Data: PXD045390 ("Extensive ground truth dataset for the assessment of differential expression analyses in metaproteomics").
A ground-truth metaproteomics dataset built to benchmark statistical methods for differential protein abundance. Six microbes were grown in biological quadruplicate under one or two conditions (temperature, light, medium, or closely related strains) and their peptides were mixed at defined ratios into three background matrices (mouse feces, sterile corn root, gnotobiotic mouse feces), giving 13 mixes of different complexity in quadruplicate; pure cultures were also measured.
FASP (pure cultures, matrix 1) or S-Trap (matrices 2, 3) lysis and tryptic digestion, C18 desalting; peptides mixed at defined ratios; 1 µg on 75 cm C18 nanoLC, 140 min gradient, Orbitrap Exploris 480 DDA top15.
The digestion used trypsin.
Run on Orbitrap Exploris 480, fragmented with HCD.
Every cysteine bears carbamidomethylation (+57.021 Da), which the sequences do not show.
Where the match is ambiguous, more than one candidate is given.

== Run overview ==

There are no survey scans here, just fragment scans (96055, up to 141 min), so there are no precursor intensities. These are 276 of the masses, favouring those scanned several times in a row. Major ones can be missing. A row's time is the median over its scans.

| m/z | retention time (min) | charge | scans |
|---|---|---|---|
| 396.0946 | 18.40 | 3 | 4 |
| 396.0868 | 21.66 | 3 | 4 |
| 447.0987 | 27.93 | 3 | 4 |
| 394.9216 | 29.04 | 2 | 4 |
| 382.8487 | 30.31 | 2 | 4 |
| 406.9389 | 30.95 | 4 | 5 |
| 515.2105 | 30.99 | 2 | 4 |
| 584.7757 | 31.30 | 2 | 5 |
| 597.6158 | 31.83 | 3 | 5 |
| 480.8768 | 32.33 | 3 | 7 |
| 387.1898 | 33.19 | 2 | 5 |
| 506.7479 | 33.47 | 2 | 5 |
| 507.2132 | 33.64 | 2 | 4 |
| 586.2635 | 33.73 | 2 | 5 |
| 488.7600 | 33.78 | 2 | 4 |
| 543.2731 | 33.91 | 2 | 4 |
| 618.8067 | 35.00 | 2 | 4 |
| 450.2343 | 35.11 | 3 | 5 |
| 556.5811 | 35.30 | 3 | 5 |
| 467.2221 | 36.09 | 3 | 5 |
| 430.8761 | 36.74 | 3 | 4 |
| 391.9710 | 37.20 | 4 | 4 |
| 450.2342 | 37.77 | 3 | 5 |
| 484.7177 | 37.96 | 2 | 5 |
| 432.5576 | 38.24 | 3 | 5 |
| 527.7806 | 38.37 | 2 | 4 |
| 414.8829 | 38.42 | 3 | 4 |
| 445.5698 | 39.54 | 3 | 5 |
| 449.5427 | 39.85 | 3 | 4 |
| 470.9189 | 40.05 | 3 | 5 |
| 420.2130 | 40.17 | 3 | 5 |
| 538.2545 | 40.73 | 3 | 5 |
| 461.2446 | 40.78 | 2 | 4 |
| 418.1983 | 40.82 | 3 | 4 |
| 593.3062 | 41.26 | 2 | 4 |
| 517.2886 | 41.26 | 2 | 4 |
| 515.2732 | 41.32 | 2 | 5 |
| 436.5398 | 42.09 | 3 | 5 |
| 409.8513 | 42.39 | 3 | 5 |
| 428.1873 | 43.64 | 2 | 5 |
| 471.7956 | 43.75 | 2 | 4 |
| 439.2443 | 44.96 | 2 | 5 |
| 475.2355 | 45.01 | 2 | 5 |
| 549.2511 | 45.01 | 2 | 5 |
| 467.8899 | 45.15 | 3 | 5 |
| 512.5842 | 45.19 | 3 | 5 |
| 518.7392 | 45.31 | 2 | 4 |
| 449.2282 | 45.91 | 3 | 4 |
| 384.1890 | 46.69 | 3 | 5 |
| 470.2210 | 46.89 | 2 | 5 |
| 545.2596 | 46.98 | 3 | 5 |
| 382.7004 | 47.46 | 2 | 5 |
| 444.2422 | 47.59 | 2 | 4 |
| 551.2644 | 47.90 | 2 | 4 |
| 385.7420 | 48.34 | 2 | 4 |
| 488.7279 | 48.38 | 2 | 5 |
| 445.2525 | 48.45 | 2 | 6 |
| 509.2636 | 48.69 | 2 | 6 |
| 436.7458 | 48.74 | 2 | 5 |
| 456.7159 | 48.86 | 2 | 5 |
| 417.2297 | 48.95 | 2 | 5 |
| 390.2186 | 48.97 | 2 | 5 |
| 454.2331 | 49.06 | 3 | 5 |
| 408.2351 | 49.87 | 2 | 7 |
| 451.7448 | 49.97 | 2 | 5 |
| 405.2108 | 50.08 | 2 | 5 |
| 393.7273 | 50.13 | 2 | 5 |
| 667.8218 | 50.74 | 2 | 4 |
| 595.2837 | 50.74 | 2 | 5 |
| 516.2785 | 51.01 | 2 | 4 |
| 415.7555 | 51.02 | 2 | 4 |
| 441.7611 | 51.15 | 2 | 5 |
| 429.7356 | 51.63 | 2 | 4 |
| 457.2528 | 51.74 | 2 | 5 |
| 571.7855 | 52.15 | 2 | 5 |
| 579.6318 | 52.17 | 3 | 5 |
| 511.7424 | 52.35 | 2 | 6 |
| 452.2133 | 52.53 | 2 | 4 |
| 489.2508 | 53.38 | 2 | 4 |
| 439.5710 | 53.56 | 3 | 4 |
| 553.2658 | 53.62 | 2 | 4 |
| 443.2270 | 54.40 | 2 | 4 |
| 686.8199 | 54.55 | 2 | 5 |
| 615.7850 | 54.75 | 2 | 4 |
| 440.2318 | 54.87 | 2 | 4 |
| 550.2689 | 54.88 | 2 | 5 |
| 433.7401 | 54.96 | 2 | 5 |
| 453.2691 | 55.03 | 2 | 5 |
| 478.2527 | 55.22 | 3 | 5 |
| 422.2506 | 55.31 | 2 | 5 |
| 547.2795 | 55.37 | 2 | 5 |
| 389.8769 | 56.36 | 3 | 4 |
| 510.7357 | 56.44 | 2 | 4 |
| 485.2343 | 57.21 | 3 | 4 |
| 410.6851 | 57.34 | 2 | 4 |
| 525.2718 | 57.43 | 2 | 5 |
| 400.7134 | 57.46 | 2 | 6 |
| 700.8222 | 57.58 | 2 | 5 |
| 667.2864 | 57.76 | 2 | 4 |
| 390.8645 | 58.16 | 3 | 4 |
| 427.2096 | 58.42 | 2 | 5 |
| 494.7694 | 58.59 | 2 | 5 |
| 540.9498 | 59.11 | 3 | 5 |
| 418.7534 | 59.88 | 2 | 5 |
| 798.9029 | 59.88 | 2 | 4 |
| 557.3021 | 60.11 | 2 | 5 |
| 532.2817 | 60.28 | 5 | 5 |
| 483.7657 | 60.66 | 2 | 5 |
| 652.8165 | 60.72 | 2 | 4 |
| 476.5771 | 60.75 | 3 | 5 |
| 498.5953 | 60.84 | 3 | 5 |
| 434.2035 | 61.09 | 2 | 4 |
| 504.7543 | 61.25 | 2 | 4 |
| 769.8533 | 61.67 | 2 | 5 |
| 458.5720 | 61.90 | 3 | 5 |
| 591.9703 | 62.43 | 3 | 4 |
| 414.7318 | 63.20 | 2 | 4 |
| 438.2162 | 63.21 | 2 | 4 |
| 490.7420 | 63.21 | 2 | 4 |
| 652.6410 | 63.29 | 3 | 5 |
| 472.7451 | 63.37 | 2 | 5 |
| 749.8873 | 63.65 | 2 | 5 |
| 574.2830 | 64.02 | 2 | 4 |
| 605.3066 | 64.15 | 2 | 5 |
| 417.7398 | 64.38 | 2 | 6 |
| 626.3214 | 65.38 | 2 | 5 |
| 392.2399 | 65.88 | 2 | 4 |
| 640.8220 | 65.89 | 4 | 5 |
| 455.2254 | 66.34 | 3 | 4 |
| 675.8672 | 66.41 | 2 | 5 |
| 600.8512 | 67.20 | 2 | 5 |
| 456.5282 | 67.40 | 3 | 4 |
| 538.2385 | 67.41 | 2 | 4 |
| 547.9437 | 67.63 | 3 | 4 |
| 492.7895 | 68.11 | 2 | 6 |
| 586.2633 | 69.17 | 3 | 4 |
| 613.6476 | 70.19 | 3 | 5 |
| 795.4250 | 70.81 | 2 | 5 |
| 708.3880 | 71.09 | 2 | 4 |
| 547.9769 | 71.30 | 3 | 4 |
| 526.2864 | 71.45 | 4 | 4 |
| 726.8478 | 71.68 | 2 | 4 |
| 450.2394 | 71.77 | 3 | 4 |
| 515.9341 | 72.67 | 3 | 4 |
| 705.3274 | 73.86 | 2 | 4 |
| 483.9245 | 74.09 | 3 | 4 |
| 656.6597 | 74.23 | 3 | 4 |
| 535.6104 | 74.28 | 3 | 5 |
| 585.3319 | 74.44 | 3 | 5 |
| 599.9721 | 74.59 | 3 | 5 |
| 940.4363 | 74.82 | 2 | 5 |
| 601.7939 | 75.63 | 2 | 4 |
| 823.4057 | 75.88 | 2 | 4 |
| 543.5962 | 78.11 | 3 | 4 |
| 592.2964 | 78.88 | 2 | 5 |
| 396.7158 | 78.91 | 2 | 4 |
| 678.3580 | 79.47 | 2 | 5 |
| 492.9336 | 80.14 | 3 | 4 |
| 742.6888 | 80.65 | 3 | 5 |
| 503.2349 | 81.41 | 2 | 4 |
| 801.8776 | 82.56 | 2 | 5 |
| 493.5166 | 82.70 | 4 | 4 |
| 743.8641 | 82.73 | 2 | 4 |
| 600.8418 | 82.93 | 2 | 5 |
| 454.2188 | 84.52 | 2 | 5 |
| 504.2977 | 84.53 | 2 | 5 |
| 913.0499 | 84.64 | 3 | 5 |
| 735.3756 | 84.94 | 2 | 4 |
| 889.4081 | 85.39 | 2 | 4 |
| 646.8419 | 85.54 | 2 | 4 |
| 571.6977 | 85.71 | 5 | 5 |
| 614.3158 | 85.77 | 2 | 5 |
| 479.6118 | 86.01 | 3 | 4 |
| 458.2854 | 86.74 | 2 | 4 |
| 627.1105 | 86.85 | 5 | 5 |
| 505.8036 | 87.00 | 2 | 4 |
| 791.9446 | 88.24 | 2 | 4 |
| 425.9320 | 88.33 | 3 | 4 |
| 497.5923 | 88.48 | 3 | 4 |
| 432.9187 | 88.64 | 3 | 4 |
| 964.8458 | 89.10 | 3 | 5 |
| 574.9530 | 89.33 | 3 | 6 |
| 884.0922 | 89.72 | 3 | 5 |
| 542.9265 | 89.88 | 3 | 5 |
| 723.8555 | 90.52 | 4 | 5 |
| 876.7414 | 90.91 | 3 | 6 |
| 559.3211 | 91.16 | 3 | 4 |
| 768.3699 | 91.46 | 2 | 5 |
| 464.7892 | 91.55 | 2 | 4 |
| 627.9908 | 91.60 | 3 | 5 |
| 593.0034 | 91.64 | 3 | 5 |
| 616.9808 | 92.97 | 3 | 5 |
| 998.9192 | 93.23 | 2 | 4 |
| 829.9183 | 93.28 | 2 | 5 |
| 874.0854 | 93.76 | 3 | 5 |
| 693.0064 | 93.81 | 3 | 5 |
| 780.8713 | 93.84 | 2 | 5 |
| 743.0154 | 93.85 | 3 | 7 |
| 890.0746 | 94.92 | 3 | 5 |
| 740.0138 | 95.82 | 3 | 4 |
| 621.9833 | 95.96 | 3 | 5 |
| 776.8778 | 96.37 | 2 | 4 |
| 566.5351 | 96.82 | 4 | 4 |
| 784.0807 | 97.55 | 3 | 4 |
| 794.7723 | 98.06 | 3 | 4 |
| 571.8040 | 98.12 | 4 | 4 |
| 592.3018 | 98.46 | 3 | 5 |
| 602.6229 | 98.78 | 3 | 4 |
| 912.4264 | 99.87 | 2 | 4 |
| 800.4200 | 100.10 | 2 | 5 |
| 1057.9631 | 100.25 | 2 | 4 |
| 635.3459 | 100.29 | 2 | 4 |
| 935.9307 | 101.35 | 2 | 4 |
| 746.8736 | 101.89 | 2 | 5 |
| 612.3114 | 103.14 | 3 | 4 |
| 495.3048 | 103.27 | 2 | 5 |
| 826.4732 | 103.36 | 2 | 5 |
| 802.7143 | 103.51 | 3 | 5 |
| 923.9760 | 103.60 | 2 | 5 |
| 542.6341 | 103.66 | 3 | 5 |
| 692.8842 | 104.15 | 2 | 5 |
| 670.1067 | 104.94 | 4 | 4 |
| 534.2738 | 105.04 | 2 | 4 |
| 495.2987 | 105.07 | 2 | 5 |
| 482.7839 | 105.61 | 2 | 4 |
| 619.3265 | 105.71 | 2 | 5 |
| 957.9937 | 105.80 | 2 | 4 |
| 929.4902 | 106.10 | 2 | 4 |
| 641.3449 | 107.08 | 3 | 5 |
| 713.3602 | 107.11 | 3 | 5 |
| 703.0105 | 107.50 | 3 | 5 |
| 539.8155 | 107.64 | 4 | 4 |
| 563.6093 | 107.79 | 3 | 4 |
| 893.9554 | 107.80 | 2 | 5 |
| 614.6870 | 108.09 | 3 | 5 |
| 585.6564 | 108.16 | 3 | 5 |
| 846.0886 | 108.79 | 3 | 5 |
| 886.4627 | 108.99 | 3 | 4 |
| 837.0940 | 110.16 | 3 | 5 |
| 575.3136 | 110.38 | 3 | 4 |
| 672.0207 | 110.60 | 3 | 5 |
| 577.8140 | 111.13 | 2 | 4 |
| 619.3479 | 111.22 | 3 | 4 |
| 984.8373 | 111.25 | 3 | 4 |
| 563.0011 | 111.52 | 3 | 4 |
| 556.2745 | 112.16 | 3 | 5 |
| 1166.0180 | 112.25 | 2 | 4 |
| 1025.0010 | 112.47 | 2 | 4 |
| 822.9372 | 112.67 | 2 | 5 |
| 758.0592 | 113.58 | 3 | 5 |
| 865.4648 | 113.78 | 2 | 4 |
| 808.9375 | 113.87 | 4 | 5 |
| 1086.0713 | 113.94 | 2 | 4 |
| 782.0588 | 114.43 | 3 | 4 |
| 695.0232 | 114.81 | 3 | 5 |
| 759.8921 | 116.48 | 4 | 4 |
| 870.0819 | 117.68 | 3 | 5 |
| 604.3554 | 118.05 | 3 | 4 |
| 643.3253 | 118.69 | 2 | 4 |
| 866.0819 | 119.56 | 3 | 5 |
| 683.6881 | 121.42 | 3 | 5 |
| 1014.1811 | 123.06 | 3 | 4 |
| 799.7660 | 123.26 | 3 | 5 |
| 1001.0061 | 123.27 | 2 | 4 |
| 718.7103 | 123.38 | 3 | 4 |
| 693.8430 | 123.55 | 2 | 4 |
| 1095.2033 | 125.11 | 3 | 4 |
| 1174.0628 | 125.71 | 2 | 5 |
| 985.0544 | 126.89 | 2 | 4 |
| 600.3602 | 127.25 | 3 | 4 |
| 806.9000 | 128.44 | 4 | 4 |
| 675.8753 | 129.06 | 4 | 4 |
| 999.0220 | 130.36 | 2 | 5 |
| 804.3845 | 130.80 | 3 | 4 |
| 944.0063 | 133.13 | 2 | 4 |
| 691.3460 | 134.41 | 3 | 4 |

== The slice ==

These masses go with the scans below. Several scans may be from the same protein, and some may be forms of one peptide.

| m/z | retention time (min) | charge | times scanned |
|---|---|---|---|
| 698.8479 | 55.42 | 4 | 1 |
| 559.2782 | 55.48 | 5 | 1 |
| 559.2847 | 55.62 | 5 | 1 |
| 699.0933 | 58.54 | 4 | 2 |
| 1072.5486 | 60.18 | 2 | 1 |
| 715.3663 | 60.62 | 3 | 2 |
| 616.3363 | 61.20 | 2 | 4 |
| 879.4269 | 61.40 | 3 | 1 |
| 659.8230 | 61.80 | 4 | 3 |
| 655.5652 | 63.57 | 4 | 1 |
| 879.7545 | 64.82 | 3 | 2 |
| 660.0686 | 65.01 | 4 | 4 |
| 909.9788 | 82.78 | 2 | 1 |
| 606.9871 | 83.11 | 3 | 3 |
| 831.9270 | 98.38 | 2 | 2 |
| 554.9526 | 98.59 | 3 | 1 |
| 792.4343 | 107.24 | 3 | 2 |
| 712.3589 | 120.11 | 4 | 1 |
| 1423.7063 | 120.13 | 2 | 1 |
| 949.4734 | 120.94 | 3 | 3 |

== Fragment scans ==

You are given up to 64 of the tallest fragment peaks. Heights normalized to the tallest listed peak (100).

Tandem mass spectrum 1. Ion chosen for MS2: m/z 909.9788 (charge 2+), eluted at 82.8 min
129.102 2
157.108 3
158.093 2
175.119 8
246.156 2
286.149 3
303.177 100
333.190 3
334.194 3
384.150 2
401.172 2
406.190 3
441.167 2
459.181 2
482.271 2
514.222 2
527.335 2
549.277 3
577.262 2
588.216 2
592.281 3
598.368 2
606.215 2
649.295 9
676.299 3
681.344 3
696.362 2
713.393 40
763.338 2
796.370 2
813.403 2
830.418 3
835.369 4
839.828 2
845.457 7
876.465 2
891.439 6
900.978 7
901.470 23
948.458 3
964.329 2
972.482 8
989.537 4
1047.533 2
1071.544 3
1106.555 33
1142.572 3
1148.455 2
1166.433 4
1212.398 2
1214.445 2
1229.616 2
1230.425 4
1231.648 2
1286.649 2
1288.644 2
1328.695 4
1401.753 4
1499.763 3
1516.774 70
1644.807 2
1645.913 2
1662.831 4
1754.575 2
Annotation: {"303.177": "y2", "1516.774": "b15", "713.393": "b7", "1106.555": "y10", "901.470": "parent-17^2", "175.119": "y1", "900.978": "parent-18^2", "989.537": "b9", "1401.753": "b14", "1662.831": "y16", "830.418": "y8", "1499.763": "b15-17", "157.108": "y1-18", "286.149": "y2-17", "876.465": "b8", "1288.644": "b13", "1231.648": "b12", "696.362": "y13^2", "1644.807": "b16", "527.335": "b5", "598.368": "b6", "158.093": "y1-17", "401.172": "y3-17"}
Putative peptide: RALSVADYLGGQGIDQR - very high, 99%
From: OmpA family outer membrane protein (RL3267, Q1ME71, Rhizobium johnstonii)

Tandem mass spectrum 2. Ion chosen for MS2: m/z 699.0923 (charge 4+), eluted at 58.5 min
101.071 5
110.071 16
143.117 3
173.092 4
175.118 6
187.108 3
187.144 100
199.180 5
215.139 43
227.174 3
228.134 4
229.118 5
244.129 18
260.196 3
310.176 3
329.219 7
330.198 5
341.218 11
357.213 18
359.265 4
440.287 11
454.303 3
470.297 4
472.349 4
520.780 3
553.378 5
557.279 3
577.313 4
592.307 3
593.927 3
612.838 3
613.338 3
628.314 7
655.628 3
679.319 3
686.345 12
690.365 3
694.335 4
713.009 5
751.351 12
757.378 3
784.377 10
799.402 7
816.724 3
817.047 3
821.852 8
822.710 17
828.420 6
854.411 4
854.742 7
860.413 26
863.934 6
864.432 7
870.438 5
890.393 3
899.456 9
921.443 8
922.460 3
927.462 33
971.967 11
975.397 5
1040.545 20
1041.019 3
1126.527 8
Annotation: {"187.144": "a2", "215.139": "b2", "860.413": "y23^3", "822.710": "y22^3", "110.071": "Imm-H", "751.351": "y20^3", "971.967": "y17^2", "784.377": "y21^3", "1126.527": "y20^2", "921.443": "y16^2", "864.432": "y15^2 M+1", "175.118": "y1", "863.934": "y15^2", "101.071": "Imm-Q", "330.198": "y5^2", "229.118": "ID internal", "199.180": "LI-28 internal", "713.009": "y19^3", "227.174": "LI internal"}
Putative peptide: TLIDVN[+0.9840]GHTDSTGSLQHNQDLSQRR - high, 85%
From: OmpA family outer membrane protein (RL3267, Q1ME71, Rhizobium johnstonii)

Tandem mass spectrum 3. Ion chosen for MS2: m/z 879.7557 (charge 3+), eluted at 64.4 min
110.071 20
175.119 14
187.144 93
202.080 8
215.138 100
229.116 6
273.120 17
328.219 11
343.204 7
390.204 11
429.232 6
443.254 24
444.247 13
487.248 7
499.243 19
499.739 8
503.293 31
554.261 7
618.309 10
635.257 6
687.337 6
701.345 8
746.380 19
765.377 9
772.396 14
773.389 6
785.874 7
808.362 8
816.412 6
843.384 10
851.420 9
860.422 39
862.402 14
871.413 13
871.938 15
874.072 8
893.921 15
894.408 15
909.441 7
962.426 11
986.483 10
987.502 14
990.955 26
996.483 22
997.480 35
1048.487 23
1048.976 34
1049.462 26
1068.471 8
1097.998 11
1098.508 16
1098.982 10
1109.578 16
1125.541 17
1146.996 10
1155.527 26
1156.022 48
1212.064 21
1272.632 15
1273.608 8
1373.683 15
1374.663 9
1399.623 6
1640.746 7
Relative to scan 2, this peptide measures about 156.09 Da lighter. Shared peaks include scan 2's b2 and y1. Moved by the same mass, divided by the ion's charge: that scan's y15^2 to 785.874 (y14^2 here), y16^2 to 843.384 (y15^2 here), y17^2 to 893.921 (y16^2 here), y20^2 to 1048.487 (y19^2 here).
Annotation: {"215.138": "b2", "187.144": "a2", "1156.022": "y21^2 M+1", "860.422": "y7", "997.480": "y8", "503.293": "y4", "1155.527": "y21^2", "990.955": "y18^2", "443.254": "b4", "1048.487": "y19^2", "1212.064": "y22^2", "110.071": "Imm-H", "499.243": "y8^2", "746.380": "y6", "1125.541": "y9", "1098.508": "y20^2 M+1", "893.921": "y16^2", "175.119": "y1", "328.219": "b3", "390.204": "y3", "1097.998": "y20^2", "1146.996": "y21-17^2", "843.384": "y15^2", "618.309": "y5", "851.420": "b8", "874.072": "parent-17^3", "1640.746": "b16", "785.874": "y14^2", "554.261": "y9-18^2", "229.116": "ID internal", "1399.623": "b14"}
Putative peptide: TLIDVN[+0.9840]GHTDSTGSLQHNQDLSQR - very high, 98%
From: OmpA family outer membrane protein (RL3267, Q1ME71, Rhizobium johnstonii)

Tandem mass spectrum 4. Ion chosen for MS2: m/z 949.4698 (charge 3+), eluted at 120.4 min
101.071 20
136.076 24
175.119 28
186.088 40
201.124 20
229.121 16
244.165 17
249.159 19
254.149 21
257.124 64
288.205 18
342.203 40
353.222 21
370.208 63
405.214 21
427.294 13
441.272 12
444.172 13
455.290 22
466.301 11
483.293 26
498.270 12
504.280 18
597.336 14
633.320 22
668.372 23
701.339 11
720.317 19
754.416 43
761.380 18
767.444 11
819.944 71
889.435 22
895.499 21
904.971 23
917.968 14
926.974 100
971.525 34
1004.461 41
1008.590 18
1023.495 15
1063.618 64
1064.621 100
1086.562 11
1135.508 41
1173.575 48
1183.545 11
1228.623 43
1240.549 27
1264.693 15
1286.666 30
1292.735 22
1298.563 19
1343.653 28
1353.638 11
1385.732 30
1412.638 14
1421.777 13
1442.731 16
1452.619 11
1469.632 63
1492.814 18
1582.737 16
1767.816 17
Annotation: {"257.124": "b3", "1469.632": "y12", "370.208": "b4", "1173.575": "y24-18^2", "1135.508": "y9", "1004.461": "y8", "186.088": "b2", "1286.666": "y26-18^2", "175.119": "y1", "483.293": "b5", "136.076": "Imm-Y", "668.372": "b8", "633.320": "y5", "889.435": "y7", "895.499": "b11", "101.071": "Imm-Q", "1298.563": "y10", "504.280": "y4", "761.380": "y6", "288.205": "y2", "1008.590": "b12", "1767.816": "y16", "1582.737": "y13", "1264.693": "b16", "767.444": "b9", "1452.619": "y12-17"}
Putative peptide: NAALIGAGVGALAGGAIGNYMDQQESELR - very high, 99%
From: OmpA family outer membrane protein (RL3267, Q1ME71, Rhizobium johnstonii)
Probable co-eluting peptide: YIQAEDIPLVPLYYAK, charge 2, m/z 948.51; its peaks: b3 405.214, b6 720.317, y6 754.416, y9 1063.618

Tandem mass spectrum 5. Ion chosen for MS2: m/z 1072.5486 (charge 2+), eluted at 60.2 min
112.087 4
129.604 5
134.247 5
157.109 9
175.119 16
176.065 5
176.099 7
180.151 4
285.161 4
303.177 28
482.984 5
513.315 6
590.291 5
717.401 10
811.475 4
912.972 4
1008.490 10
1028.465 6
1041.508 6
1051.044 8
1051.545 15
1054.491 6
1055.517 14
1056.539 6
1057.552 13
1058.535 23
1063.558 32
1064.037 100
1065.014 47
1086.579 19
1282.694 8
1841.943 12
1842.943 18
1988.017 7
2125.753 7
Annotation: {"1064.037": "parent-17^2", "1063.558": "parent-18^2", "303.177": "y3", "1058.535": "y11", "1086.579": "b11", "1842.943": "b19 M+1", "175.119": "y1", "1841.943": "b19", "717.401": "b7", "157.109": "y1-18", "1282.694": "b13", "1988.017": "y21", "513.315": "b5", "1041.508": "y11-17", "590.291": "y6", "112.087": "Imm-R-17"}
Putative peptide: RVSAVGFGPSQPVASNASEAGR - high, 90%
From: OmpA family outer membrane protein (RL3267, Q1ME71, Rhizobium johnstonii)

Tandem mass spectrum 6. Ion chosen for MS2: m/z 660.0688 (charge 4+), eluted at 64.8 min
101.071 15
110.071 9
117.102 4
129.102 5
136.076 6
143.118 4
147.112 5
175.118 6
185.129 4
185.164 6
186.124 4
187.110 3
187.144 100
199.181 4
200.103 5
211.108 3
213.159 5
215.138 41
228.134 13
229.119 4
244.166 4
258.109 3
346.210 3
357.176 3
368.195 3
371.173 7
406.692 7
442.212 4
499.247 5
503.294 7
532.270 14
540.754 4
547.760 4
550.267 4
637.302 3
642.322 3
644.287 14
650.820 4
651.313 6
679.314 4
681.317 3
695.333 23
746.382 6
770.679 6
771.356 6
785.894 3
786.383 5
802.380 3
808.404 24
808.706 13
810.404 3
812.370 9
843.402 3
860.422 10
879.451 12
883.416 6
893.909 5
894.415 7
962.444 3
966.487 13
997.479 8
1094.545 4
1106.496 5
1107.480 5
The same neutral mass as scan 3, at another charge and at about the same time. Shared peaks include that scan's y1, y4, y6, y7, y8, y8^2, y15^2 and y16^2.
Annotation: {"187.144": "a2", "215.138": "b2", "101.071": "Imm-Q", "860.422": "y7", "110.071": "Imm-H", "812.370": "b16-17^2", "997.479": "y8", "894.415": "y16^2 M+1", "503.294": "y4", "175.118": "y1", "746.382": "y6", "770.679": "y21^3", "893.909": "y16^2", "499.247": "y8^2", "229.119": "ID internal", "357.176": "QDL internal", "843.402": "y15^2", "785.894": "y14^2", "962.444": "y17^2"}
Putative peptide: TLIDVN[+0.9840]GHTDSTGSLQHNQDLSQR - moderate, 70%; alternatively TLIDVNGHTDSTGSLQHNQDLSQR via the M+1 peak - very low, 5%
From: OmpA family outer membrane protein (RL3267, Q1ME71, Rhizobium johnstonii), if the peptide is right

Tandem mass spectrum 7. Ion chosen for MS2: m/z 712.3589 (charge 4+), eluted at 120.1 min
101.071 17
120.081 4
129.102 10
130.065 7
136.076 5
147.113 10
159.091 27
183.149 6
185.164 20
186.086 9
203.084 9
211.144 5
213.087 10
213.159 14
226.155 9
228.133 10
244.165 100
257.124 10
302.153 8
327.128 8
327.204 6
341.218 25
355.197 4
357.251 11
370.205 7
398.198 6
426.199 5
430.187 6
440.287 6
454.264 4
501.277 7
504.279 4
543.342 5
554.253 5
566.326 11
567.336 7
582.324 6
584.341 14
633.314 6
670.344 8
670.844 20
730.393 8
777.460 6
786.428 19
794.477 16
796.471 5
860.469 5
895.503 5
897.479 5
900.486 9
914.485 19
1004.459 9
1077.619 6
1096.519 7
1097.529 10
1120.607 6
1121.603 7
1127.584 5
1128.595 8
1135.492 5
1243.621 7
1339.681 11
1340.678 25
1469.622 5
Same neutral mass as scan 4, at another charge and at about the same time. The peaks in common include that scan's b3, b4, b11, y4, y5, y8, y9 and y12.
Annotation: {"101.071": "Imm-Q", "257.124": "b3", "1004.459": "y8", "186.086": "b2", "370.205": "b4", "633.314": "y5", "1469.622": "y12", "1135.492": "y9", "136.076": "Imm-Y", "895.503": "b11", "504.279": "y4"}
Putative peptide: NAALIGAGVGALAGGAIGNYMDQQESELR - high, 90%
From: OmpA family outer membrane protein (RL3267, Q1ME71, Rhizobium johnstonii)
Probable co-eluting peptide: IVQVGSPLPDGGVQGWWIPK, charge 3, m/z 711.72; its peaks: y1 147.113, b2 213.159, y2 244.165, b3 341.218, y3 357.251, b4 440.287, b6 584.341, y6 786.428, b8 794.477, y7 914.485, y12 1339.681

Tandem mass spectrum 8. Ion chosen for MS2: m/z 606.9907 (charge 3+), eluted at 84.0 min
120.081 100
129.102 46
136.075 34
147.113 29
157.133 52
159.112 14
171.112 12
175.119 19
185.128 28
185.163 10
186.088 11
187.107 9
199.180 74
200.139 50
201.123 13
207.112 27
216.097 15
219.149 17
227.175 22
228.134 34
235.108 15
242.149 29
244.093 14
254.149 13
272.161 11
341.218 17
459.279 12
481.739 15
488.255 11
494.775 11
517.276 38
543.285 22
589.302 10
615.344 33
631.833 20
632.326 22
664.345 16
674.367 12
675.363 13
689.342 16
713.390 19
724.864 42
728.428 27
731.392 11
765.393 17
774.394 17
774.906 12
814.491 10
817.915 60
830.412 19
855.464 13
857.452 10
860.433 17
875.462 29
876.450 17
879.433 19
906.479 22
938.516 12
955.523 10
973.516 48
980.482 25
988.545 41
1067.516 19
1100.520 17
Annotation: {"817.915": "y15^2", "157.133": "a2", "724.864": "y13^2", "136.075": "Imm-Y", "228.134": "LGG internal", "185.128": "b2", "631.833": "y11^2", "175.119": "y1", "774.394": "y14^2", "765.393": "y14-18^2", "689.342": "y12^2", "254.149": "b3-18", "459.279": "y3", "272.161": "b3"}
Putative peptide: ALSVADYLGGQGIDQRR - high, 90%
From: OmpA family outer membrane protein (RL3267, Q1ME71, Rhizobium johnstonii)
Probable co-eluting peptide: FSTNTFPSWK, charge 2, m/z 607.79; its peaks: y1 147.113, b2 235.108, y4 517.276, y5 664.345, y7 879.433, y8 980.482, y9 1067.516

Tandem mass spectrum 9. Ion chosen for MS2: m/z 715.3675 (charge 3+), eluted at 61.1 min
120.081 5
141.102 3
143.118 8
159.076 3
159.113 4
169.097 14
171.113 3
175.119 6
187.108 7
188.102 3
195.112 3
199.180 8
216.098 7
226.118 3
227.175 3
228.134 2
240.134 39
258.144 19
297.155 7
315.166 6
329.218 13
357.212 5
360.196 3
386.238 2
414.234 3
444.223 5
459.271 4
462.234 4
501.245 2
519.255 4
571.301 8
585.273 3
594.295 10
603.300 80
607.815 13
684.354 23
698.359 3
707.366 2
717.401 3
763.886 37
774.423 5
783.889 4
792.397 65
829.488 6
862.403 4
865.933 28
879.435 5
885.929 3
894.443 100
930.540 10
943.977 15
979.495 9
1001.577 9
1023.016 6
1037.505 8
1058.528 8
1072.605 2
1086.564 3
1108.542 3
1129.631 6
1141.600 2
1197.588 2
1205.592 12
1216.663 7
Annotation: no ion series assigned
Putative peptide: no confident match

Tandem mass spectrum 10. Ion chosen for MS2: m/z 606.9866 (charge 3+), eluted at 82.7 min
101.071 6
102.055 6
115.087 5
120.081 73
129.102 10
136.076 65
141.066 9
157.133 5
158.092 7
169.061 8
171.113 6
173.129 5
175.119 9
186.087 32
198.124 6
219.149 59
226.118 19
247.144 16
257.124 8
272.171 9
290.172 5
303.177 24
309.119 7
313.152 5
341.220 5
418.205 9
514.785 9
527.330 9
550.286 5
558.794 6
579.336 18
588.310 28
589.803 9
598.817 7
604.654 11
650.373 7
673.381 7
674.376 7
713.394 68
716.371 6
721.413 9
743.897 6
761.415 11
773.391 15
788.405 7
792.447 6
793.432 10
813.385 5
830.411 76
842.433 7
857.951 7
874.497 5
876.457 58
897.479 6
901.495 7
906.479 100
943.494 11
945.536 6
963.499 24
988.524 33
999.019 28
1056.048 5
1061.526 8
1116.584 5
The same neutral mass as scan 1, in a different charge state and at about the same time. Recurring here: that scan's b5, b7, b8, y1, y2 and y8.
Annotation: {"830.411": "y8", "713.394": "b7", "136.076": "Imm-Y", "876.457": "b8", "588.310": "y5", "303.177": "y2", "773.391": "y7", "943.494": "y9", "418.205": "y3", "514.785": "b10-18^2", "527.330": "b5", "175.119": "y1", "158.092": "y1-17", "716.371": "y6", "101.071": "Imm-Q", "813.385": "y8-17"}
Putative peptide: RALSVADYLGGQGIDQR - very high, 99%
From: OmpA family outer membrane protein (RL3267, Q1ME71, Rhizobium johnstonii)
Probable co-eluting peptide: GVIAISSTLPTR, charge 2, m/z 607.86; its peaks: b4 341.220, y7 761.415, y8 874.497, y9 945.536

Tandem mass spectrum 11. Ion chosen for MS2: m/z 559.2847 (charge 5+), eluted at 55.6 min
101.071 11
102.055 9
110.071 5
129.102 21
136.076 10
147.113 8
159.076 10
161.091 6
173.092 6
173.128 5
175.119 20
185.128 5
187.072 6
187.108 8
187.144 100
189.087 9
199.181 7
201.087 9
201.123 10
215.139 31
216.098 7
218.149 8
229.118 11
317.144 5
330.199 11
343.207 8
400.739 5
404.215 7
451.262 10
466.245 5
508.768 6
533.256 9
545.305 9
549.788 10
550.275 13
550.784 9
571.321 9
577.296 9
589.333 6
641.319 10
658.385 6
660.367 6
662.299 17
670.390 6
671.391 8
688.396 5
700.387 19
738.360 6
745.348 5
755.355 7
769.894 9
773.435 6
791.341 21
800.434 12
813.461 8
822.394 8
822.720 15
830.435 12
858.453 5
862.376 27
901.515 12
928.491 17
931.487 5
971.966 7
Compared with scan 2, the neutral mass is about 0.95 Da lighter. Recurring here: that scan's b2, y1, y5^2 and y17^2. Shifted by that mass, divided by the ion's charge: that scan's y22^3 to 822.394.
Annotation: {"187.144": "a2", "215.139": "b2", "175.119": "y1", "330.199": "y5^2", "101.071": "Imm-Q", "641.319": "y10^2", "769.894": "y13^2", "577.296": "y9^2", "822.394": "y22^3", "971.966": "y17^2", "508.768": "y8^2", "110.071": "Imm-H"}
Putative peptide: TLIDVNGHTDSTGSLQHNQDLSQRR - high, 90%
From: OmpA family outer membrane protein (RL3267, Q1ME71, Rhizobium johnstonii)
Probable co-eluting peptide: VTKEELLAEEEGEAK, charge 3, m/z 558.95; its peaks: y1 147.113, b2 201.123, y2 218.149, y4 404.215, y5 533.256, y6 662.299, b6 700.387, y7 791.341, y8 862.376

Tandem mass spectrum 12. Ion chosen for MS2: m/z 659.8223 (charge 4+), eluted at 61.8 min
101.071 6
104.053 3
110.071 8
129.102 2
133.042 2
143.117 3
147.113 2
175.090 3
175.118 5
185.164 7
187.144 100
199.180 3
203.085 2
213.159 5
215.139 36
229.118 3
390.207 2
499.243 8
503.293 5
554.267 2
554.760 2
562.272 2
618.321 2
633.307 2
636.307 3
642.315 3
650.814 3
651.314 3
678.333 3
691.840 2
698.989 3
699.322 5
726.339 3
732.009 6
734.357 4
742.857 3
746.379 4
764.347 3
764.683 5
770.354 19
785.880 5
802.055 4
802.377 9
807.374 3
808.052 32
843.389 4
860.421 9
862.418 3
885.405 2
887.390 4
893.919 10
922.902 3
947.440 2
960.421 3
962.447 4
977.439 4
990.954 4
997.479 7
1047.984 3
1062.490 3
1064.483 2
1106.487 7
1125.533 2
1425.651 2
Compared with scan 3, the neutral mass is about 0.99 Da lighter. Recurring here: that scan's y7, y8, y8^2, y9, y14^2, y15^2, y16^2 and y18^2. Moved by the same mass, divided by the ion's charge: that scan's y19^2 to 1047.984.
Annotation: {"187.144": "a2", "215.139": "b2", "808.052": "y22^3", "770.354": "y21^3", "893.919": "y16^2", "860.421": "y7", "499.243": "y8^2", "110.071": "Imm-H", "997.479": "y8", "101.071": "Imm-Q", "732.009": "y20^3", "503.293": "y4", "175.118": "y1", "699.322": "y19^3 M+1", "785.880": "y14^2", "962.447": "y17^2", "990.954": "y18^2", "843.389": "y15^2", "746.379": "y6", "698.989": "y19^3", "229.118": "ID internal", "1047.984": "y19^2", "1125.533": "y9", "554.267": "y9-18^2", "554.760": "y9-17^2", "618.321": "y5", "390.207": "y3", "691.840": "y12^2", "885.405": "y16-17^2"}
Putative peptide: TLIDVNGHTDSTGSLQHNQDLSQR - very high, 99%
From: OmpA family outer membrane protein (RL3267, Q1ME71, Rhizobium johnstonii)

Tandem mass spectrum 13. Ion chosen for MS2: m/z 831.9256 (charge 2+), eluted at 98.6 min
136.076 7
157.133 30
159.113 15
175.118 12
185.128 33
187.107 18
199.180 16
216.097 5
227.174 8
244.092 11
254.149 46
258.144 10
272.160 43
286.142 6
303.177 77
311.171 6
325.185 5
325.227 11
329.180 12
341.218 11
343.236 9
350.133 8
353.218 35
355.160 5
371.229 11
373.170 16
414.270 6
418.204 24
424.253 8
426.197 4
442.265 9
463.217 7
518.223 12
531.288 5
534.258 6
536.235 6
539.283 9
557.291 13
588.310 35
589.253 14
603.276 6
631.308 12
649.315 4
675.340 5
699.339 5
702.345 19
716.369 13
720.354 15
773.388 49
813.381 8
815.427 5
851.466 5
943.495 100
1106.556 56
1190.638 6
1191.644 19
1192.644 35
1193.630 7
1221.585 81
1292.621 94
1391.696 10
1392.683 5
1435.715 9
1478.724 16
Against scan 10, this peptide measures about 156.10 Da lighter. Shared peaks include that scan's y1, y2, y3, y5, y6, y7 and y9. Shifted by that mass: scan 10's b5 to 371.229 (b4 here), b7 to 557.291 (b6 here), b8 to 720.354 (b7 here).
Annotation: {"943.495": "y9", "1292.621": "y12", "1221.585": "y11", "303.177": "y2", "1106.556": "y10", "773.388": "y7", "254.149": "b3-18", "272.160": "b3", "353.218": "b4-18", "588.310": "y5", "185.128": "b2", "157.133": "a2", "418.204": "y3", "702.345": "b7-18", "187.107": "SV internal", "1478.724": "y14", "373.170": "SVAD internal", "159.113": "SV-28 internal", "720.354": "b7", "557.291": "b6", "716.369": "y6", "175.118": "y1", "371.229": "b4", "244.092": "DQ internal", "1391.696": "y13", "258.144": "SVA internal", "442.265": "b5", "539.283": "b6-18", "343.236": "a4", "424.253": "b5-18", "350.133": "ADY internal", "813.381": "y8-17", "463.217": "ADYL internal", "136.076": "Imm-Y", "414.270": "a5", "531.288": "y4", "815.427": "b8-18", "699.339": "y6-17", "216.097": "DQ-28 internal"}
Putative peptide: ALSVADYLGGQGIDQR - very high, 99%
From: OmpA family outer membrane protein (RL3267, Q1ME71, Rhizobium johnstonii)

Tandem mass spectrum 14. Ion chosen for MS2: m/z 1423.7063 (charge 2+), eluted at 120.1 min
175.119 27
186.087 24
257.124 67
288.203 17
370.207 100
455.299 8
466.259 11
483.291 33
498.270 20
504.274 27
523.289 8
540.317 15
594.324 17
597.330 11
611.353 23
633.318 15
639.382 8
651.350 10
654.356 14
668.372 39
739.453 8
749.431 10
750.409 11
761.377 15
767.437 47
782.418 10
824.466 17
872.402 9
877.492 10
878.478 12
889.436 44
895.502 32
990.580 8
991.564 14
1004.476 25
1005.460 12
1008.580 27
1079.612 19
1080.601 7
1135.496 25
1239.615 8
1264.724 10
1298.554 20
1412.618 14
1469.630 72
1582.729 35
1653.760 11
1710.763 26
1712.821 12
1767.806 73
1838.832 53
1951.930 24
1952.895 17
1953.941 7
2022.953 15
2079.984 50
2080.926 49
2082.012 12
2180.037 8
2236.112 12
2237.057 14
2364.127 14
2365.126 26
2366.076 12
Same neutral mass as scan 7, at another charge and at about the same time. Recurring here: that scan's b3, b4, b11, y4, y5, y8, y9 and y12.
Annotation: {"370.207": "b4", "1767.806": "y16", "1469.630": "y12", "257.124": "b3", "1838.832": "y17", "2079.984": "y20", "767.437": "b9", "889.436": "y7", "668.372": "b8", "1582.729": "y13", "483.291": "b5", "895.502": "b11", "1008.580": "b12", "504.274": "y4", "175.119": "y1", "2365.126": "y24 M+1", "1710.763": "y15", "1004.476": "y8", "1135.496": "y9", "186.087": "b2", "1951.930": "y18", "611.353": "b7", "1298.554": "y10", "1079.612": "b13", "594.324": "b7-17", "288.203": "y2", "824.466": "b10", "2022.953": "y19", "633.318": "y5", "540.317": "b6", "761.377": "y6", "991.564": "b12-17", "1412.618": "y11", "2364.127": "y24", "878.478": "b11-17", "750.409": "b9-17", "466.259": "b5-17", "1653.760": "y14", "877.492": "b11-18", "1264.724": "b16", "749.431": "b9-18", "651.350": "b8-17", "872.402": "y7-17", "455.299": "a5", "990.580": "b12-18", "523.289": "b6-17"}
Putative peptide: NAALIGAGVGALAGGAIGNYMDQQESELR - very high, 99%
From: OmpA family outer membrane protein (RL3267, Q1ME71, Rhizobium johnstonii)

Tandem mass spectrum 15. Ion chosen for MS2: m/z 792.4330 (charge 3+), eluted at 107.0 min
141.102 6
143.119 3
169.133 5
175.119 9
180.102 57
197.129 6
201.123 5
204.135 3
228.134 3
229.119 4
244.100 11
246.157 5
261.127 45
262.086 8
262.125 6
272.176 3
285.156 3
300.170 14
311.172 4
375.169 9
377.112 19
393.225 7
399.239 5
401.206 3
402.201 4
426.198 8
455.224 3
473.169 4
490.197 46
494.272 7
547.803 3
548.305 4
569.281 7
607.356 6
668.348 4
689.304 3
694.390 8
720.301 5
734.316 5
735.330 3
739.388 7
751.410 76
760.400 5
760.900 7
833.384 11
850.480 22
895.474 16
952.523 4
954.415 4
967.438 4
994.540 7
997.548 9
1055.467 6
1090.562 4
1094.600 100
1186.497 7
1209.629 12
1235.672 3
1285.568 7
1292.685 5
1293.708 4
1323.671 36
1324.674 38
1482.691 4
Annotation: {"895.474": "y11", "569.281": "y7", "994.540": "y12", "739.388": "y9", "1292.685": "y16", "668.348": "y8", "402.201": "b4", "455.224": "b5-18", "1235.672": "y15", "204.135": "y2"}
Putative peptide: VSNTAGGAALGALGGALVGVAVGGGGHGK - high, 90%
From: OmpA family outer membrane protein (RL3267, Q1ME71, Rhizobium johnstonii)
Probable co-eluting peptide: IM[+15.9949]NDPFVGSLTFAR, charge 2, m/z 792.39; its peaks: y1 175.119, y2 246.157, b2 261.127, b3 375.169, y3 393.225, b4 490.197, y4 494.272, y5 607.356, y6 694.390, b6 734.316, y7 751.410, b7 833.384, y8 850.480, y9 997.548, y10 1094.600, y11 1209.629, y12 1323.671

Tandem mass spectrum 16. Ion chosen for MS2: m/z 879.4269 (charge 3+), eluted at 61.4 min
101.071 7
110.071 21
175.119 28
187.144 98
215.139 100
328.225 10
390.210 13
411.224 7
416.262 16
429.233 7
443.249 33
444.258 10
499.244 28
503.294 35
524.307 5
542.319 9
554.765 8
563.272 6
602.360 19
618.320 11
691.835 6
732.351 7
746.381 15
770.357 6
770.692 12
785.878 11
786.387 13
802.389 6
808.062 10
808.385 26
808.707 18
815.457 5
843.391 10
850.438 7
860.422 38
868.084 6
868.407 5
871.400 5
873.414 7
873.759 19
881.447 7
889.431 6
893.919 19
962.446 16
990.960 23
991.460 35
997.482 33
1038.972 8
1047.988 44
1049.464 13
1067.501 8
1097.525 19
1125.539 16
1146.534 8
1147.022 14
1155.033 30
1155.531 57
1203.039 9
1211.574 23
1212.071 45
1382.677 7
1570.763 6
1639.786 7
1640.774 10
The same neutral mass as scan 12, in a different charge state and at about the same time. The peaks in common include scan 12's y12^2, y14^2, y15^2, y16^2, y17^2, y18^2, y19^2 and y21^3.
Annotation: {"215.139": "b2", "187.144": "a2", "1155.531": "y21^2 M+1", "1212.071": "y22^2 M+1", "1047.988": "y19^2", "860.422": "y7", "503.294": "y4", "991.460": "y18^2 M+1", "997.482": "y8", "443.249": "b4", "1155.033": "y21^2", "175.119": "y1", "499.244": "y8^2", "990.960": "y18^2", "1211.574": "y22^2", "110.071": "Imm-H", "1097.525": "y20^2", "893.919": "y16^2", "873.759": "parent-17^3", "962.446": "y17^2", "1125.539": "y9", "746.381": "y6", "390.210": "y3", "770.692": "y21^3 M+1", "785.878": "y14^2", "618.320": "y5", "843.391": "y15^2", "328.225": "b3", "542.319": "b5", "1203.039": "y22-17^2", "554.765": "y9-17^2", "1146.534": "y21-17^2", "1067.501": "b20^2", "1038.972": "y19-18^2", "850.438": "b8", "1382.677": "y12", "1639.786": "b16", "101.071": "Imm-Q", "873.414": "parent-18^3", "1570.763": "y14", "563.272": "y9^2", "770.357": "y21^3", "691.835": "y12^2", "524.307": "b5-18"}
Putative peptide: TLIDVNGHTDSTGSLQHNQDLSQR - very high, 99%
From: OmpA family outer membrane protein (RL3267, Q1ME71, Rhizobium johnstonii)

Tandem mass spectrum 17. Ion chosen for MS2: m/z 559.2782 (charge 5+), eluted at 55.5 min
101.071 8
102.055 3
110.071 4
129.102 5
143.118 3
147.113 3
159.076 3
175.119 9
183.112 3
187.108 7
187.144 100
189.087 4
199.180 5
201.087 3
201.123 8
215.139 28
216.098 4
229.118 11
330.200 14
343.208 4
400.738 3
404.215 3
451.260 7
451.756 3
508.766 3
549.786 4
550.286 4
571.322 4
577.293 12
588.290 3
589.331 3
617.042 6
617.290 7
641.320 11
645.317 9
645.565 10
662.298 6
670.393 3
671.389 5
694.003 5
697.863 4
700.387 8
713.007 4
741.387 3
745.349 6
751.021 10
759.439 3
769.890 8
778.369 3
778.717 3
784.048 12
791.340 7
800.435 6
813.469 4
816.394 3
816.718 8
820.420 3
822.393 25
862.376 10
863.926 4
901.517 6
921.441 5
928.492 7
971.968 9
Same precursor as scan 11 and at about the same time. Recurring here: scan 11's y1, y5^2, y8^2, y9^2, y10^2, y13^2, y17^2 and y22^3.
Annotation: {"187.144": "a2", "215.139": "b2", "822.393": "y22^3", "330.200": "y5^2", "577.293": "y9^2", "784.048": "y21^3", "229.118": "ID internal", "641.320": "y10^2", "751.021": "y20^3", "971.968": "y17^2", "175.119": "y1", "769.890": "y13^2", "101.071": "Imm-Q", "921.441": "y16^2", "694.003": "y18^3", "110.071": "Imm-H", "713.007": "y19^3", "189.087": "ST internal", "863.926": "y15^2", "697.863": "y11^2", "216.098": "SQ internal", "508.766": "y8^2", "741.387": "y12^2", "820.420": "y14^2", "159.076": "TG internal", "778.717": "b22^3"}
Putative peptide: TLIDVNGHTDSTGSLQHNQDLSQRR - very high, 99%
From: OmpA family outer membrane protein (RL3267, Q1ME71, Rhizobium johnstonii)
Probable co-eluting peptide: VTKEELLAEEEGEAK, charge 3, m/z 558.95; its peaks: y1 147.113, b2 201.123, y4 404.215, y6 662.298, b6 700.387, y7 791.340, b7 813.469, y8 862.376

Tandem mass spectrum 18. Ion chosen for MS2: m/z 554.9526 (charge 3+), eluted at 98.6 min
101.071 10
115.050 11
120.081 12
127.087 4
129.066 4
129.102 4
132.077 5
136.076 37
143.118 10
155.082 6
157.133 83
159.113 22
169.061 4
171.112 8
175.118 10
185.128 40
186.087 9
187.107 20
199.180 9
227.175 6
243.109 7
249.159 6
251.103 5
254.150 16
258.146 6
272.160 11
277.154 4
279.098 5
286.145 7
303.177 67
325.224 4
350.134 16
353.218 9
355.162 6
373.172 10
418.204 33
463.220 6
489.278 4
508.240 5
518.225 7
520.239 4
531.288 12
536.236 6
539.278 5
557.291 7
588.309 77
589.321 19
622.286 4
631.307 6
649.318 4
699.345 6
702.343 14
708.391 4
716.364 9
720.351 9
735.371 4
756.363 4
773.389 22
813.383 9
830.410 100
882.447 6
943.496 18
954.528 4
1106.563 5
Same neutral mass as scan 13, in a different charge state and at about the same time. The peaks in common include that scan's y2, y3, y4, y5, y6, y7, y9 and y10.
Annotation: {"830.410": "y8", "157.133": "a2", "588.309": "y5", "303.177": "y2", "185.128": "b2", "136.076": "Imm-Y", "418.204": "y3", "773.389": "y7", "159.113": "SV-28 internal", "187.107": "SV internal", "943.496": "y9", "350.134": "ADY internal", "254.150": "b3-18", "702.343": "b7-18", "531.288": "y4", "272.160": "b3", "115.050": "GG internal", "143.118": "VA-28 internal", "101.071": "Imm-Q", "175.118": "y1", "373.172": "SVAD internal", "720.351": "b7", "813.383": "y8-17", "186.087": "GQ internal", "716.364": "y6", "353.218": "b4-18", "171.112": "VA internal", "557.291": "b6", "243.109": "GGQ internal", "286.145": "y5-17^2", "699.345": "y6-17", "258.146": "SVA internal", "463.220": "ADYL internal", "249.159": "YL-28 internal", "539.278": "b6-18", "251.103": "DY-28 internal", "279.098": "DY internal", "1106.563": "y10", "277.154": "YL internal", "756.363": "y7-17"}
Putative peptide: ALSVADYLGGQGIDQR - very high, 99%
From: OmpA family outer membrane protein (RL3267, Q1ME71, Rhizobium johnstonii)

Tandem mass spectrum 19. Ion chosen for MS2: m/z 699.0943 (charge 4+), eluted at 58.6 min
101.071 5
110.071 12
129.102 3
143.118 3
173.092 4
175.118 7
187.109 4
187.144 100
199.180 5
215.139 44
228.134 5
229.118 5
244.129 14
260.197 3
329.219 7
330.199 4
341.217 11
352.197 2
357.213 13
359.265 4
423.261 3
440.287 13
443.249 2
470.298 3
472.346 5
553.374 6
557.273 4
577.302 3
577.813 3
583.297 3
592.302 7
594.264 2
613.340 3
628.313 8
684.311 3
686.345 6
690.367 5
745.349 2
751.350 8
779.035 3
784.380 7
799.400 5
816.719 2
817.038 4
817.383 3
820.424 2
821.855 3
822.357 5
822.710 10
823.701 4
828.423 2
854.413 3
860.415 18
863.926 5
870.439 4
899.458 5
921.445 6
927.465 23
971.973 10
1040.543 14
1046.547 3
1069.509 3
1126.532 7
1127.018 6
Same precursor as scan 2 and at about the same time. The peaks in common include scan 2's y15^2, y16^2, y17^2, y20^2, y20^3, y21^3, y22^3 and y23^3.
Annotation: {"187.144": "a2", "215.139": "b2", "860.415": "y23^3", "110.071": "Imm-H", "971.973": "y17^2", "822.710": "y22^3", "751.350": "y20^3", "1126.532": "y20^2", "175.118": "y1", "784.380": "y21^3", "921.445": "y16^2", "229.118": "ID internal", "863.926": "y15^2", "101.071": "Imm-Q", "330.199": "y5^2", "779.035": "b22^3", "577.302": "y9^2", "820.424": "y14^2", "443.249": "b4"}
Putative peptide: TLIDVN[+0.9840]GHTDSTGSLQHNQDLSQRR - high, 90%
From: OmpA family outer membrane protein (RL3267, Q1ME71, Rhizobium johnstonii)

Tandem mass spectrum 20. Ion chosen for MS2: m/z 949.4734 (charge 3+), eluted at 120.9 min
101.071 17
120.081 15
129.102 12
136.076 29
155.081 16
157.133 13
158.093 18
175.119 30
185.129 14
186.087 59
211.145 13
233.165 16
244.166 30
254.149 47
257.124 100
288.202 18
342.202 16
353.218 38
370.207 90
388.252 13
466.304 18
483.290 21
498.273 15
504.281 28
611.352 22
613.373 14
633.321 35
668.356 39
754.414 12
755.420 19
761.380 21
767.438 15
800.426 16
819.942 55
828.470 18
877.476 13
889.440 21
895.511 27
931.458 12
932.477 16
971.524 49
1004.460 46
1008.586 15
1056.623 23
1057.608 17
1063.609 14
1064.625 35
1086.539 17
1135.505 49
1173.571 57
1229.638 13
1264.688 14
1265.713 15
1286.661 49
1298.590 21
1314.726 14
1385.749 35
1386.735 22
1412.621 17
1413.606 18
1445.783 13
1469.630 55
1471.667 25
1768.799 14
The same neutral mass as scan 14, in a different charge state. The peaks in common include scan 14's y4, y5, y6, y7, y8, y9, y11 and y12.
Annotation: {"257.124": "b3", "370.207": "b4", "186.087": "b2", "1173.571": "y24-18^2", "1469.630": "y12", "1135.505": "y9", "1286.661": "y26-18^2", "1004.460": "y8", "633.321": "y5", "175.119": "y1", "136.076": "Imm-Y", "504.281": "y4", "895.511": "b11", "611.352": "b7", "761.380": "y6", "483.290": "b5", "1298.590": "y10", "889.440": "y7", "158.093": "a2", "288.202": "y2", "1412.621": "y11", "101.071": "Imm-Q", "1008.586": "b12", "767.438": "b9", "185.129": "AL internal", "1264.688": "b16", "157.133": "AL-28 internal", "877.476": "b11-18"}
Putative peptide: NAALIGAGVGALAGGAIGNYMDQQESELR - very high, 99%
From: OmpA family outer membrane protein (RL3267, Q1ME71, Rhizobium johnstonii)

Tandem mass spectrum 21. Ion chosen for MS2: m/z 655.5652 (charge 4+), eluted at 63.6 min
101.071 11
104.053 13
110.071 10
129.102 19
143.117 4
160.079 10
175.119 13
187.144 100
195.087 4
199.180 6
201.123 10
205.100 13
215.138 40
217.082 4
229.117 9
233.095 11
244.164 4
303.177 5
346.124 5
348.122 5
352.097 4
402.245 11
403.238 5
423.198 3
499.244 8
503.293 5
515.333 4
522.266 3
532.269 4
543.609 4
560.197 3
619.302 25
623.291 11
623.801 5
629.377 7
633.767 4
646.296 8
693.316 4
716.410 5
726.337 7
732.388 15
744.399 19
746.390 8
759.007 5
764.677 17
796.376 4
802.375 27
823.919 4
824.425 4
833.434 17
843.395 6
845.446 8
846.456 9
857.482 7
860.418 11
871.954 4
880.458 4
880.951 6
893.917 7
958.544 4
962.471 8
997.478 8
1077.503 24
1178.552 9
Compared with scan 16, the neutral mass is about 17.03 Da lighter. Recurring here: that scan's b2, y1, y4, y7, y8, y8^2, y15^2 and y16^2. Shifted by that mass, divided by the ion's charge: that scan's y21^3 to 764.677.
Annotation: {"187.144": "a2", "215.138": "b2", "802.375": "y22^3", "764.677": "y21^3", "175.119": "y1", "860.418": "y7", "101.071": "Imm-Q", "110.071": "Imm-H", "201.123": "SL internal", "229.117": "ID internal", "499.244": "y8^2", "997.478": "y8", "726.337": "y20^3", "893.917": "y16^2", "843.395": "y15^2", "303.177": "y2", "503.293": "y4", "693.316": "y19^3", "195.087": "GH internal", "217.082": "TD internal"}
Putative peptide: TLIDVN[-17.0265]GHTDSTGSLQHNQDLSQR - moderate, 65%
From: OmpA family outer membrane protein (RL3267, Q1ME71, Rhizobium johnstonii), if the peptide is right

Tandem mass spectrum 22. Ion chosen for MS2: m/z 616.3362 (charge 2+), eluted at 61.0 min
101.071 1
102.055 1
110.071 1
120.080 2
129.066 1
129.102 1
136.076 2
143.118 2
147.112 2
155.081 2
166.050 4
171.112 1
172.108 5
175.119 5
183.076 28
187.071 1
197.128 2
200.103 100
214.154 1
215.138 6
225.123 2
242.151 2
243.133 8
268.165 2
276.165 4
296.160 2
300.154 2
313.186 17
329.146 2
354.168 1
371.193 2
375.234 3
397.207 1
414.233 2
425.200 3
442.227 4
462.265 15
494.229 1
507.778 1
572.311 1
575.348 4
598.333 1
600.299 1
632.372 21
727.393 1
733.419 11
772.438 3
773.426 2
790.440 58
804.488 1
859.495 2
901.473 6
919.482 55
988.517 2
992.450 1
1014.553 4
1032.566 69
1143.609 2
Annotation: {"200.103": "b2", "1032.566": "y10", "790.440": "y8", "919.482": "y9", "183.076": "b2-17", "632.372": "y6", "313.186": "b3", "462.265": "y4", "733.419": "y7", "243.133": "LE internal", "215.138": "LE-28 internal", "901.473": "y9-18", "172.108": "a2", "175.119": "y1", "442.227": "b4", "575.348": "y5", "276.165": "y2", "1014.553": "y10-18", "425.200": "b4-17", "375.234": "y3", "1143.609": "y11-17", "296.160": "b3-17", "242.151": "QL internal", "371.193": "QLE internal", "300.154": "LEG internal", "143.118": "GI-28 internal", "225.123": "LE-18 internal", "414.233": "a4", "507.778": "y10-18^2", "102.055": "Imm-E", "171.112": "GI internal", "101.071": "Imm-Q", "600.299": "b6", "187.071": "EG internal", "214.154": "QL-28 internal"}
Putative peptide: AQLEGTGISVTR - very high, 99%
From: OmpA family outer membrane protein (RL3267, Q1ME71, Rhizobium johnstonii)

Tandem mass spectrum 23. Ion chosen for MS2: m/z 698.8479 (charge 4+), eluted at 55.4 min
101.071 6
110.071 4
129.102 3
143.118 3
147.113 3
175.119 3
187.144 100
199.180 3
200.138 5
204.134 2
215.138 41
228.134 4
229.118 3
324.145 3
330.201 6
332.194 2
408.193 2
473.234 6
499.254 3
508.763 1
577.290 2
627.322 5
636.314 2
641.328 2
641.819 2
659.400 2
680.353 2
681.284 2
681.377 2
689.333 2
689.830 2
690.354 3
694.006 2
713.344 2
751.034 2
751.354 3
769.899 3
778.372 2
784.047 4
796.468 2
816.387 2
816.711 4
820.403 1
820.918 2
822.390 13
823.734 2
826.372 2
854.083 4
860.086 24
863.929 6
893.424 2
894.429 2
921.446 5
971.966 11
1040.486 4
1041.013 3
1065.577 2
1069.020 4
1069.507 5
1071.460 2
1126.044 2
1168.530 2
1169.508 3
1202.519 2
Same neutral mass as scan 17, in a different charge state and at about the same time. Shared peaks include scan 17's y13^2, y15^2, y16^2, y17^2, y18^3, y20^3, y21^3 and y22^3.
Annotation: {"187.144": "a2", "215.138": "b2", "860.086": "y23^3", "822.390": "y22^3", "971.966": "y17^2", "863.929": "y15^2", "330.201": "y5^2", "101.071": "Imm-Q", "921.446": "y16^2", "1069.020": "y19^2", "784.047": "y21^3", "1040.486": "y18^2", "110.071": "Imm-H", "175.119": "y1", "229.118": "ID internal", "769.899": "y13^2", "577.290": "y9^2", "1126.044": "y20^2", "751.034": "y20^3", "659.400": "y5", "641.328": "y10^2", "694.006": "y18^3", "508.763": "y8^2", "820.403": "b16^2"}
Putative peptide: TLIDVNGHTDSTGSLQHNQDLSQRR - very high, 99%
From: OmpA family outer membrane protein (RL3267, Q1ME71, Rhizobium johnstonii)

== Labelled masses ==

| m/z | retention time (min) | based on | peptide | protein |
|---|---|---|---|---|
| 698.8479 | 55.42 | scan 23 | TLIDVNGHTDSTGSLQHNQDLSQRR | OmpA family outer membrane protein (Q1ME71) |
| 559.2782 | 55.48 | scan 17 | TLIDVNGHTDSTGSLQHNQDLSQRR | OmpA family outer membrane protein (Q1ME71) |
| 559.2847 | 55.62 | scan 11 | TLIDVNGHTDSTGSLQHNQDLSQRR | OmpA family outer membrane protein (Q1ME71) |
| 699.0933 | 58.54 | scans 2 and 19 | TLIDVN[+0.9840]GHTDSTGSLQHNQDLSQRR | OmpA family outer membrane protein (Q1ME71) |
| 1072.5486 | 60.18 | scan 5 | RVSAVGFGPSQPVASNASEAGR | OmpA family outer membrane protein (Q1ME71) |
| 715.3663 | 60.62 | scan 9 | no label | - |
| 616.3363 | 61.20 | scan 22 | AQLEGTGISVTR | OmpA family outer membrane protein (Q1ME71) |
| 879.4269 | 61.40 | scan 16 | TLIDVNGHTDSTGSLQHNQDLSQR | OmpA family outer membrane protein (Q1ME71) |
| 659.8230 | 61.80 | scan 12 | TLIDVNGHTDSTGSLQHNQDLSQR | OmpA family outer membrane protein (Q1ME71) |
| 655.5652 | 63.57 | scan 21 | TLIDVN[-17.0265]GHTDSTGSLQHNQDLSQR (uncertain) | OmpA family outer membrane protein (Q1ME71), if the peptide is right |
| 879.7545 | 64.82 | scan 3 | TLIDVN[+0.9840]GHTDSTGSLQHNQDLSQR | OmpA family outer membrane protein (Q1ME71) |
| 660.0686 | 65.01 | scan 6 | TLIDVN[+0.9840]GHTDSTGSLQHNQDLSQR (uncertain) | OmpA family outer membrane protein (Q1ME71), if the peptide is right |
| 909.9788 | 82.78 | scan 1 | RALSVADYLGGQGIDQR | OmpA family outer membrane protein (Q1ME71) |
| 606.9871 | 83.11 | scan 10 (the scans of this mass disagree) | RALSVADYLGGQGIDQR | OmpA family outer membrane protein (Q1ME71) |
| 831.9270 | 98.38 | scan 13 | ALSVADYLGGQGIDQR | OmpA family outer membrane protein (Q1ME71) |
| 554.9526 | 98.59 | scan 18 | ALSVADYLGGQGIDQR | OmpA family outer membrane protein (Q1ME71) |
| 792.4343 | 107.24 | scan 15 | VSNTAGGAALGALGGALVGVAVGGGGHGK | OmpA family outer membrane protein (Q1ME71) |
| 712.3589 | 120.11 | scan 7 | NAALIGAGVGALAGGAIGNYMDQQESELR | OmpA family outer membrane protein (Q1ME71) |
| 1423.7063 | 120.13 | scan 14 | NAALIGAGVGALAGGAIGNYMDQQESELR | OmpA family outer membrane protein (Q1ME71) |
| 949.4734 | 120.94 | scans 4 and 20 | NAALIGAGVGALAGGAIGNYMDQQESELR | OmpA family outer membrane protein (Q1ME71) |

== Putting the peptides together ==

- Scans 1, 2, 3, 4, 5, 7, 8, 10, 11, 12, 13, 14, 15, 16, 17, 18, 19, 20, 22 and 23: 9 peptides of OmpA family outer membrane protein (RL3267, Q1ME71, Rhizobium johnstonii). These scans cover residues 30-58, 60-100 and 143-205 of its 221 residues. Scans 6 and 21 may belong here too.